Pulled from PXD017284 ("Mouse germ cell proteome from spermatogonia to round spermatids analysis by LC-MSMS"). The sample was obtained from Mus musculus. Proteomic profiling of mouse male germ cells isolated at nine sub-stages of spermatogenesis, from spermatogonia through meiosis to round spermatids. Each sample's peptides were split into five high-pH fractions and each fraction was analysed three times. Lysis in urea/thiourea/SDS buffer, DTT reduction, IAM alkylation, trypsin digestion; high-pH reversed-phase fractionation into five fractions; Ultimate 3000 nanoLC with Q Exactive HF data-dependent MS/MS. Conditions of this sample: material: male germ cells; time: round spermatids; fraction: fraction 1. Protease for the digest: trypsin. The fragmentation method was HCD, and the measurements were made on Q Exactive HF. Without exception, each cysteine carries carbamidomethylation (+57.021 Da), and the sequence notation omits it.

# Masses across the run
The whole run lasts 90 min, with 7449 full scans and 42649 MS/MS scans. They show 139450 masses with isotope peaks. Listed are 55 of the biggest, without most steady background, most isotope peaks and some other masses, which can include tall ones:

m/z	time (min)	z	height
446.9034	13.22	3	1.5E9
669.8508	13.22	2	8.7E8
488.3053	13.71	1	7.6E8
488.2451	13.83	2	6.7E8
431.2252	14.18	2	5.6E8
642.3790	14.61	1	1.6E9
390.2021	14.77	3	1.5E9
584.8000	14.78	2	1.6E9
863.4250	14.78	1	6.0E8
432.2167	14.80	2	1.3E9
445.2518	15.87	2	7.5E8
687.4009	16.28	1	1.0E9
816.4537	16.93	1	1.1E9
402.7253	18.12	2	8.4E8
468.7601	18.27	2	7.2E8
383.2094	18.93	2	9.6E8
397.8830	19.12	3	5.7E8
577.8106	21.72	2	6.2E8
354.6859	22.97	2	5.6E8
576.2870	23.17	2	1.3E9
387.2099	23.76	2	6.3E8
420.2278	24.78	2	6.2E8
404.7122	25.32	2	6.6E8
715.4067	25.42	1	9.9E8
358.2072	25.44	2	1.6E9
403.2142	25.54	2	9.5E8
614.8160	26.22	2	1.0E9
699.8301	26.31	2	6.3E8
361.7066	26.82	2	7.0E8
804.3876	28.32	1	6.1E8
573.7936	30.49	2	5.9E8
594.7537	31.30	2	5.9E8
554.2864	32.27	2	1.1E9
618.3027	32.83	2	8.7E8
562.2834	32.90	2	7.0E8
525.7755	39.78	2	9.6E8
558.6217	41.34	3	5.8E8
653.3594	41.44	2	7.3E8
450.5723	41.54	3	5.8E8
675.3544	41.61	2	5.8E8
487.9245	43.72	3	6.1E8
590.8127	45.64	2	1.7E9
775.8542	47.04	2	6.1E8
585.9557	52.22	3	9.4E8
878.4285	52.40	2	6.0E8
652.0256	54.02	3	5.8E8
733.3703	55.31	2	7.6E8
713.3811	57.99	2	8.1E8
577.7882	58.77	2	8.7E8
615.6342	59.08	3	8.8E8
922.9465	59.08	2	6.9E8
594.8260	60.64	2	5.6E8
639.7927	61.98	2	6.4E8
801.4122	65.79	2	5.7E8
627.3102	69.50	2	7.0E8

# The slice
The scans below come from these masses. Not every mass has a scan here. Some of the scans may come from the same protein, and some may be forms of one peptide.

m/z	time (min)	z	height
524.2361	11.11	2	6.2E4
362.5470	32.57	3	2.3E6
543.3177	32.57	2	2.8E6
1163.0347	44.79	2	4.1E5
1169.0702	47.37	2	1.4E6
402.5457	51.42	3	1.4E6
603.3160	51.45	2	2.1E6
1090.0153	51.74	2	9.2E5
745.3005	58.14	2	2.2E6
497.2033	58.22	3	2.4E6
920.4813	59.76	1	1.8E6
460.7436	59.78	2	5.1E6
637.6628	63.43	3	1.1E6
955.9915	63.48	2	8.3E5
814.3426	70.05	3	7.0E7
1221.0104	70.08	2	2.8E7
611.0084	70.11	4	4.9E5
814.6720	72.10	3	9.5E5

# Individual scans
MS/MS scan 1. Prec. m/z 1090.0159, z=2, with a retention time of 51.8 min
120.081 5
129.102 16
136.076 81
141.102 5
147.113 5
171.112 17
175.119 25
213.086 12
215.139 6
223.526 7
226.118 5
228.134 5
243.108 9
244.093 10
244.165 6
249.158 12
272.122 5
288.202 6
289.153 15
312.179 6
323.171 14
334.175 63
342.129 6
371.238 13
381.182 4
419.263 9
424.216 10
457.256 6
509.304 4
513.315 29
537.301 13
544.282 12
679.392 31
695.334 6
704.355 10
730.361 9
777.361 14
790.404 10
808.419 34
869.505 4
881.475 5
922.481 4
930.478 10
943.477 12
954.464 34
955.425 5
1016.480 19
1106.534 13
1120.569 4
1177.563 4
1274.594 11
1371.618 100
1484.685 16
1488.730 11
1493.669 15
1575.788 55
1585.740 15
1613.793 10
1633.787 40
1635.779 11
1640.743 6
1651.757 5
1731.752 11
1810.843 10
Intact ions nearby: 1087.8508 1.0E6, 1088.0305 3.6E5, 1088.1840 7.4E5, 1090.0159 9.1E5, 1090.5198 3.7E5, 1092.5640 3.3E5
Peptide call: VGDPPQTLPEEPMEVQGAER (confidence 90%)
Protein: Large proline-rich protein BAG6 (Bag6, Q9Z1R2)
What each peak is:
m/z 1371.618: y12+
m/z 954.464: y17++
m/z 808.419: b8+
m/z 175.119: y1+
m/z 1016.480: y9+
m/z 1484.685: y13+
m/z 129.102: a2+
m/z 1585.740: y14+
m/z 323.171: internal PPQ
m/z 537.301: internal PPQTL
m/z 790.404: b8-H2O+
m/z 1810.843: y16+
m/z 424.216: internal PPQT
m/z 695.334: b7+
m/z 272.122: b3+

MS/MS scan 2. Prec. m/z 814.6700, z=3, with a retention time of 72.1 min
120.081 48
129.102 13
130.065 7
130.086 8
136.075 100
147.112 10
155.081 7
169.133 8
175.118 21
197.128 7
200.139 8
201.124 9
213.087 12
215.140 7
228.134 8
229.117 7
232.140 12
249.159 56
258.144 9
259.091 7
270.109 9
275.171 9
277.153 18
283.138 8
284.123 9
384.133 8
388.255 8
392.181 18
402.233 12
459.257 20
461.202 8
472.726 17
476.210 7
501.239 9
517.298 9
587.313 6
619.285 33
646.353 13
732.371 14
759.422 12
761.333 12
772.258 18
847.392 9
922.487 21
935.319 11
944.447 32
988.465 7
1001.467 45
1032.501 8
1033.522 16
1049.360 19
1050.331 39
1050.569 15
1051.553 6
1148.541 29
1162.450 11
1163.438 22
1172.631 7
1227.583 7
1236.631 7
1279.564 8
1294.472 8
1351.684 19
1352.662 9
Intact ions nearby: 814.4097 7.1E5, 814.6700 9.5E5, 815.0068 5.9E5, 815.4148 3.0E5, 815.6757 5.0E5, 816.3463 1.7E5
Peptide call: DMHGDSEYN(+0.98)IMFGPDICGPGTK (confidence 95%)
Protein: Calreticulin (Calr, P14211)
What each peak is:
m/z 136.075: Imm-Y
m/z 120.081: Imm-F
m/z 1001.467: y10+
m/z 1050.331: b9+
m/z 619.285: y6+
m/z 944.447: y9+
m/z 1148.541: y11+
m/z 1163.438: b10+
m/z 459.257: y5+
m/z 772.258: b7+
m/z 392.181: internal YN(+0.98)I
m/z 472.726: y9++
m/z 732.371: y7+
m/z 129.102: y1-H2O+
m/z 213.087: internal PD
m/z 402.233: y4+
m/z 935.319: b8+
m/z 147.112: y1+
m/z 847.392: y8+
m/z 201.124: internal N(+0.98)I-CO
m/z 270.109: internal GPD
m/z 501.239: y10++
m/z 384.133: b3+
m/z 1294.472: b11+
m/z 130.086: y1-NH3+
m/z 1279.564: y12+
m/z 155.081: internal GP
m/z 229.117: internal N(+0.98)I

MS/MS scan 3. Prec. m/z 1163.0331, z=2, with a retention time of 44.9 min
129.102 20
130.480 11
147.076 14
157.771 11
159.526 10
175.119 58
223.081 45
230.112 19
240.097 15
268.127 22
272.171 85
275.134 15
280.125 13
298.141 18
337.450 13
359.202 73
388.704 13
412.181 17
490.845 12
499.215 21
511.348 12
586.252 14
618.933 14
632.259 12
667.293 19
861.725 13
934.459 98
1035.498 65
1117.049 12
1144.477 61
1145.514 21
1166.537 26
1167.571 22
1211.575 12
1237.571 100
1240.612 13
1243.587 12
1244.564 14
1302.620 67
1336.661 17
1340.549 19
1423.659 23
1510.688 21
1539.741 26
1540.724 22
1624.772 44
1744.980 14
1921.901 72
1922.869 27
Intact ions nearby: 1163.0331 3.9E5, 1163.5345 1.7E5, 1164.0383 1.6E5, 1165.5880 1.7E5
Peptide call: SSTQPAENSSVAMTPTYVDSPR (confidence 90%)
Protein: GATOR1 complex protein DEPDC5 (Depdc5, P61460)
What each peak is:
m/z 1237.571: y11+
m/z 934.459: y8+
m/z 272.171: y2+
m/z 359.202: y3+
m/z 1921.901: y18+
m/z 1035.498: y9+
m/z 175.119: y1+
m/z 1624.772: y15+
m/z 1166.537: y10+
m/z 499.215: internal PAENS
m/z 230.112: internal TQ
m/z 298.141: internal PAE
m/z 412.181: internal PAEN
m/z 1336.661: y12+
m/z 147.076: a2+

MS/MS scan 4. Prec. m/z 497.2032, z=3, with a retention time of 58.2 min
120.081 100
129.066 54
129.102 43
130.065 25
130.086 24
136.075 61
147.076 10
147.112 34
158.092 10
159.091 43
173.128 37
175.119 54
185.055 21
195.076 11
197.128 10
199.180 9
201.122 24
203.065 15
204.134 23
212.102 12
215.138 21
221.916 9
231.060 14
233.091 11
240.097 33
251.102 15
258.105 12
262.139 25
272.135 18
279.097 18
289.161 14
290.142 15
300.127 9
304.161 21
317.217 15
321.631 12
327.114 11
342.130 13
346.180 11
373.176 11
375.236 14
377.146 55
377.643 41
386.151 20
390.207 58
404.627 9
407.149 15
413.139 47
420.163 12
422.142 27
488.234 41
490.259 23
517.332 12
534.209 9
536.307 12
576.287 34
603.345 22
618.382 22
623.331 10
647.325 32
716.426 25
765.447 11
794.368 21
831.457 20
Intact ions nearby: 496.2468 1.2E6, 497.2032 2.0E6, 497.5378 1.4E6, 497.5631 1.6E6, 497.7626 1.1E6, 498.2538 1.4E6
Peptide call: EQFLDGDAWTNR + a calcium ion in place of two protons (+37.947 Da) (site open) (confidence 90%)
Protein: Calreticulin (Calr, P14211)
What each peak is:
m/z 120.081: Imm-F
m/z 390.207: y3+
m/z 175.119: y1+
m/z 159.091: Imm-W
m/z 576.287: y4+
m/z 240.097: b2-H2O+
m/z 647.325: y5+
m/z 272.135: y2-NH3+
m/z 289.161: y2+
m/z 258.105: b2+
m/z 158.092: y1-NH3+
m/z 534.209: y9-H2O++

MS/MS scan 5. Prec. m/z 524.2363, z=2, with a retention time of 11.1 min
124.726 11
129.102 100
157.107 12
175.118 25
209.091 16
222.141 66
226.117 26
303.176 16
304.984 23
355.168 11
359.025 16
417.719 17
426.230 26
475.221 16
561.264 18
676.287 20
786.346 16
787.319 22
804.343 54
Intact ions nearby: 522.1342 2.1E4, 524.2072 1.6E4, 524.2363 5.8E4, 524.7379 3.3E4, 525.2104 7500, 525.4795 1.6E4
Peptide call: DKQDEEQR (confidence 95%)
Protein: Calreticulin (Calr, P14211)
What each peak is:
m/z 804.343: y6+
m/z 226.117: b2-H2O+
m/z 175.118: y1+
m/z 787.319: y6-NH3+
m/z 676.287: y5+
m/z 561.264: y4+
m/z 303.176: y2+
m/z 157.107: y1-H2O+

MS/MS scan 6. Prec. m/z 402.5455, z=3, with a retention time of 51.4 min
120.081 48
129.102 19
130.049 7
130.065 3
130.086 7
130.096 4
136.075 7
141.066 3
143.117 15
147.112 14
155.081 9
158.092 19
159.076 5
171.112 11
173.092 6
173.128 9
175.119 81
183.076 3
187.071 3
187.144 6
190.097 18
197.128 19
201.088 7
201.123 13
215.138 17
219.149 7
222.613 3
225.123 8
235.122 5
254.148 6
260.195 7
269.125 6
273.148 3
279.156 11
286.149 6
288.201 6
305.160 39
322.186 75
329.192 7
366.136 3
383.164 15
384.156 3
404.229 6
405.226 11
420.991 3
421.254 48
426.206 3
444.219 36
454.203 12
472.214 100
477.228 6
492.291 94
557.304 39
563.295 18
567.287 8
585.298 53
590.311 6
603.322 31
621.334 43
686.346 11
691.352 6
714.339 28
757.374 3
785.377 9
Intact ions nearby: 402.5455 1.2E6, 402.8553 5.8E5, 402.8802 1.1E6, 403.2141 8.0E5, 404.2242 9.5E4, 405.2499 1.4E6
Peptide call: ERDALEAVFR (confidence 99%)
Protein: Dynein axonemal assembly factor 3 (Dnaaf3, Q3UYV8)
What each peak is:
m/z 472.214: b4+
m/z 492.291: y4+
m/z 175.119: y1+
m/z 322.186: y2+
m/z 585.298: b5+
m/z 421.254: y3+
m/z 120.081: Imm-F
m/z 621.334: y5+
m/z 557.304: a5+
m/z 305.160: y2-NH3+
m/z 444.219: a4+
m/z 603.322: y5-H2O+
m/z 714.339: b6+
m/z 158.092: y1-NH3+
m/z 383.164: b3-H2O+
m/z 143.117: internal AV-CO
m/z 454.203: b4-H2O+
m/z 171.112: internal AV
m/z 686.346: a6+
m/z 785.377: b7+
m/z 567.287: b5-H2O+
m/z 201.088: internal EA
m/z 286.149: b2+
m/z 269.125: b2-NH3+
m/z 173.092: internal EA-CO
m/z 404.229: y3-NH3+
m/z 159.076: internal DA-CO
m/z 187.071: internal DA
m/z 183.076: internal EA-H2O

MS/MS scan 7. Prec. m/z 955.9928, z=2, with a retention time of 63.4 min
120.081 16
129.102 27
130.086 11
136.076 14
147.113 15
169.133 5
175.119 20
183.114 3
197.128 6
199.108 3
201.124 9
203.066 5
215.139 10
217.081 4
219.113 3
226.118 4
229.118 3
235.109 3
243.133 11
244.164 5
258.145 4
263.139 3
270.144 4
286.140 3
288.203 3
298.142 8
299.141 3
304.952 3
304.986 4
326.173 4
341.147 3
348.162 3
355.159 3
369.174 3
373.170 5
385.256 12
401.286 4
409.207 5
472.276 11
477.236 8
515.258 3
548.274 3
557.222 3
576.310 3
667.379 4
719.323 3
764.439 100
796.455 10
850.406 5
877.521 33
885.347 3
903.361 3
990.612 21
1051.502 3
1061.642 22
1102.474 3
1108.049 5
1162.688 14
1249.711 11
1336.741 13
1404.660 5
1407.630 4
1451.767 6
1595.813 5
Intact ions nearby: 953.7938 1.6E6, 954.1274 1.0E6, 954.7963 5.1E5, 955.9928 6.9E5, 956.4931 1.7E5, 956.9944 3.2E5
Peptide call: DSLGSDSSTAIIPHELIR (confidence 99%)
Protein: Suppressor of fused homolog (Sufu, Q9Z0P7)
What each peak is:
m/z 764.439: y6+
m/z 877.521: y7+
m/z 1061.642: y9+
m/z 990.612: y8+
m/z 175.119: y1+
m/z 1162.688: y10+
m/z 1336.741: y12+
m/z 243.133: internal EL
m/z 1249.711: y11+
m/z 215.139: internal EL-CO
m/z 201.124: internal SL
m/z 298.142: b3-H2O+
m/z 1451.767: y13+
m/z 203.066: b2+
m/z 373.170: b4+
m/z 1595.813: y15+
m/z 401.286: y3+
m/z 667.379: y5+
m/z 258.145: internal SLG
m/z 903.361: b10-H2O+
m/z 355.159: b4-H2O+
m/z 557.222: b6-H2O+
m/z 288.203: y2+

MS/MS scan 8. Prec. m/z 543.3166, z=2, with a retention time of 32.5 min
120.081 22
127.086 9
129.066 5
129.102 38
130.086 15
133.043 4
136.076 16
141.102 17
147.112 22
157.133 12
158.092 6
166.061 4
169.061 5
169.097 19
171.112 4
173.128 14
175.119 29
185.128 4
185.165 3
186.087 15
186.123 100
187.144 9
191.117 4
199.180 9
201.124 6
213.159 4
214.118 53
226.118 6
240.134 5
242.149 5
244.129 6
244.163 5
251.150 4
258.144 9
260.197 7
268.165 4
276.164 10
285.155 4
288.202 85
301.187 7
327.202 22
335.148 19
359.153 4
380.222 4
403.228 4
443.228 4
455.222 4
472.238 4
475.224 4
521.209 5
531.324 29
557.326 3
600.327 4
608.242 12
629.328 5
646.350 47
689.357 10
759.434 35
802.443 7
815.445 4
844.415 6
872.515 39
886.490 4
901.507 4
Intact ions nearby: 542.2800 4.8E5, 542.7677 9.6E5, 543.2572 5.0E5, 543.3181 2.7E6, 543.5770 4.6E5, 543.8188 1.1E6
Peptide call: NVLIN(+0.98)KDIR (confidence 99%)
Protein: Calreticulin (Calr, P14211)
What each peak is:
m/z 186.123: a2+
m/z 288.202: y2+
m/z 214.118: b2+
m/z 646.350: y5+
m/z 872.515: y7+
m/z 759.434: y6+
m/z 175.119: y1+
m/z 531.324: y4+
m/z 327.202: b3+
m/z 158.092: y1-NH3+
m/z 244.129: internal N(+0.98)K
m/z 629.328: y5-NH3+
m/z 403.228: y3+
m/z 380.222: y6++
m/z 472.238: internal IN(+0.98)KD
m/z 359.153: internal N(+0.98)KD
m/z 213.159: internal VL
m/z 185.165: internal VL-CO

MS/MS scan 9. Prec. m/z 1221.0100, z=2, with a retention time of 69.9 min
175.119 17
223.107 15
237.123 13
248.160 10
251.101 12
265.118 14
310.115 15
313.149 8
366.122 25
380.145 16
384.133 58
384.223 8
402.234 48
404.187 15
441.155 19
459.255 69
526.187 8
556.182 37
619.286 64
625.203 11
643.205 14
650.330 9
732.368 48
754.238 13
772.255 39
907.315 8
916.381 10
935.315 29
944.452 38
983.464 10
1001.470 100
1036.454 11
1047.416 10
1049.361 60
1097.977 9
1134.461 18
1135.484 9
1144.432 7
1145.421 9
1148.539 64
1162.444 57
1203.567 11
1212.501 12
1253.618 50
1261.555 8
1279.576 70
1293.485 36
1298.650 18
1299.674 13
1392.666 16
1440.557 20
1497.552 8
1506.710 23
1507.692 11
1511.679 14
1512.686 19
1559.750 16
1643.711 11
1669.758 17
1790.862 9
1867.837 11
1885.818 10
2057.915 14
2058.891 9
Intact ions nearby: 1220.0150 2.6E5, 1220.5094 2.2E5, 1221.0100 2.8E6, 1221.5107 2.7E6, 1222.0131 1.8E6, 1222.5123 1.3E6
Against scan 2, the neutral mass is about 0.98 Da lighter. Recurring here: that scan's y4+, y5+, y6+, y7+, y9+, y10+, y11+ and y12+. Moved by the same mass: that scan's b9+ to 1049.361, b10+ to 1162.444, b11+ to 1293.485.
Peptide call: DMHGDSEYNIMFGPDICGPGTK (confidence 99%)
Protein: Calreticulin (Calr, P14211)
What each peak is:
m/z 1001.470: y10+
m/z 1279.576: y12+
m/z 459.255: y5+
m/z 1148.539: y11+
m/z 619.286: y6+
m/z 1049.361: b9+
m/z 384.133: b3+
m/z 1162.444: b10+
m/z 732.368: y7+
m/z 402.234: y4+
m/z 772.255: b7+
m/z 944.452: y9+
m/z 556.182: b5+
m/z 1293.485: b11+
m/z 935.315: b8+
m/z 366.122: b3-H2O+
m/z 1506.710: y14+
m/z 1440.557: b12+
m/z 441.155: b4+
m/z 1669.758: y15+
m/z 380.145: internal SEY
m/z 1392.666: y13+
m/z 310.115: internal HGD
m/z 643.205: b6+
m/z 754.238: b7-H2O+
m/z 1212.501: p-NH3++
m/z 1867.837: y17-H2O+
m/z 625.203: b6-H2O+
m/z 248.160: y2+
m/z 983.464: y10-H2O+
m/z 1097.977: y20++
m/z 1145.421: b10-NH3+
m/z 313.149: internal GPGT
m/z 384.223: y4-H2O+
m/z 1261.555: y12-H2O+
m/z 1144.432: b10-H2O+

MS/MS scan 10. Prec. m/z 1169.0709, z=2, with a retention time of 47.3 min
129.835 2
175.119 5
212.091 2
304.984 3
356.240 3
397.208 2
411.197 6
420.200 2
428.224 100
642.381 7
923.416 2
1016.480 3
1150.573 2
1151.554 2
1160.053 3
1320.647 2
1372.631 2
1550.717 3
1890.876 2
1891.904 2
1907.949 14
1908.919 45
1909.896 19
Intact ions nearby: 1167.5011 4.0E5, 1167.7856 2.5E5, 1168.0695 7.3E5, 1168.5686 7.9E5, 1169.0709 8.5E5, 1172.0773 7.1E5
Peptide call: RVGDPPQTLPEEPMEVQGAER selected as M+2 (confidence 55%) / RVGDPPQ(+0.98)TLPEEPMEVQGAER selected as M+1 (confidence 5%)
A deamidated peptide is hard to tell from a heavier isotope of the unmodified one.
Protein: Large proline-rich protein BAG6 (Bag6, Q9Z1R2), if the peptide is right
What each peak is (top candidate):
m/z 428.224: b4+
m/z 1907.949: y17+
m/z 411.197: b4-NH3+
m/z 175.119: y1+
m/z 1016.480: y9+
m/z 1890.876: y17-NH3+

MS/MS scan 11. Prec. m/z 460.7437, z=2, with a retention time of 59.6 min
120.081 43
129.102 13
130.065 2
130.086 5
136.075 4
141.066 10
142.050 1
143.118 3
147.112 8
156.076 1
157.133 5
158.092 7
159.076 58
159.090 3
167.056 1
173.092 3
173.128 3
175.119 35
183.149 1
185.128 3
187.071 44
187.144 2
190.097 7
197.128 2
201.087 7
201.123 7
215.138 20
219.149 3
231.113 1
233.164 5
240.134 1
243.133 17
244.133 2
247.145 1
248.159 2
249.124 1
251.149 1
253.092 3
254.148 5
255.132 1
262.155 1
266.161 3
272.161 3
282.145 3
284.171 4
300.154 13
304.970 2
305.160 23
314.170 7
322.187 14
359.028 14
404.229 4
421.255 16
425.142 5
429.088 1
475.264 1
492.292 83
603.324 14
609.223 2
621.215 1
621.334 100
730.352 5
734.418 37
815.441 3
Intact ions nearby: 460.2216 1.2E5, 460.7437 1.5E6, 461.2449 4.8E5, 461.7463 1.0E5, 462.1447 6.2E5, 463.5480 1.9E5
Against scan 6, the neutral mass is about 285.14 Da lighter. Shared peaks include scan 6's y1+, y2+, y3+, y4+ and y5+. Moved by the same mass: scan 6's b4+ to 187.071 (b2+ here), b5+ to 300.154 (b3+ here).
Peptide call: DALEAVFR (confidence 99%)
Protein: Dynein axonemal assembly factor 3 (Dnaaf3, Q3UYV8)
What each peak is:
m/z 621.334: y5+
m/z 492.292: y4+
m/z 159.076: a2+
m/z 187.071: b2+
m/z 120.081: Imm-F
m/z 734.418: y6+
m/z 175.119: y1+
m/z 305.160: y2-NH3+
m/z 215.138: internal LE-CO
m/z 243.133: internal LE
m/z 421.255: y3+
m/z 603.324: y5-H2O+
m/z 322.187: y2+
m/z 300.154: b3+
m/z 314.170: internal ALE
m/z 158.092: y1-NH3+
m/z 201.087: internal EA
m/z 157.133: internal AL-CO
m/z 404.229: y3-NH3+
m/z 272.161: a3+
m/z 282.145: b3-H2O+
m/z 185.128: internal AL
m/z 219.149: internal VF-CO
m/z 173.092: internal EA-CO
m/z 475.264: y4-NH3+
m/z 247.145: internal VF

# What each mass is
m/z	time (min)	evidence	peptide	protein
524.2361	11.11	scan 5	DKQDEEQR	Calr
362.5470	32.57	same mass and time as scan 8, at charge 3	NVLIN(+0.98)KDIR	Calr
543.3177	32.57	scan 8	NVLIN(+0.98)KDIR	Calr
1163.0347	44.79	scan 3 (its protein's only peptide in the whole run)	SSTQPAENSSVAMTPTYVDSPR	Depdc5 (rests on one peptide)
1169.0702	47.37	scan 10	RVGDPPQTLPEEPMEVQGAER selected as M+2 (uncertain)	Bag6, if the peptide is right
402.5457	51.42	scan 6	ERDALEAVFR	Dnaaf3
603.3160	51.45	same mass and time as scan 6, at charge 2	ERDALEAVFR	Dnaaf3
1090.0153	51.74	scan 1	VGDPPQTLPEEPMEVQGAER	Bag6
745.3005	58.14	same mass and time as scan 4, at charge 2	EQFLDGDAWTNR + a calcium ion in place of two protons (+37.947 Da) (site open)	Calr
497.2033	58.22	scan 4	EQFLDGDAWTNR with a calcium ion in place of two protons (+37.947 Da); the site is not settled	Calr
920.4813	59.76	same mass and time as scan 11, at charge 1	DALEAVFR	Dnaaf3
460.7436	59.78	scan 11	DALEAVFR	Dnaaf3
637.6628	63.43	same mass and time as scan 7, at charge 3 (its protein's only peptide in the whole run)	DSLGSDSSTAIIPHELIR	Sufu (rests on one peptide)
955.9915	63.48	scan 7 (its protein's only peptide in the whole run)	DSLGSDSSTAIIPHELIR	Sufu (rests on one peptide)
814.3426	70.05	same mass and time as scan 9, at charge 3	DMHGDSEYNIMFGPDICGPGTK	Calr
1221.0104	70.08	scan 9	DMHGDSEYNIMFGPDICGPGTK	Calr
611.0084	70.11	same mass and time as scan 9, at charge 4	DMHGDSEYNIMFGPDICGPGTK	Calr
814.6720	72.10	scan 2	DMHGDSEYN(+0.98)IMFGPDICGPGTK	Calr

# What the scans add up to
- Scans 2, 4, 5, 8 and 9: 4 peptides of Calreticulin (Calr, P14211). These scans cover residues 25-36, 121-142, 154-162 and 359-366 of its 416 residues.
- Scans 6 and 11: 2 peptides of Dynein axonemal assembly factor 3 (Dnaaf3, Q3UYV8). These scans cover residues 163-172 of its 586 residues.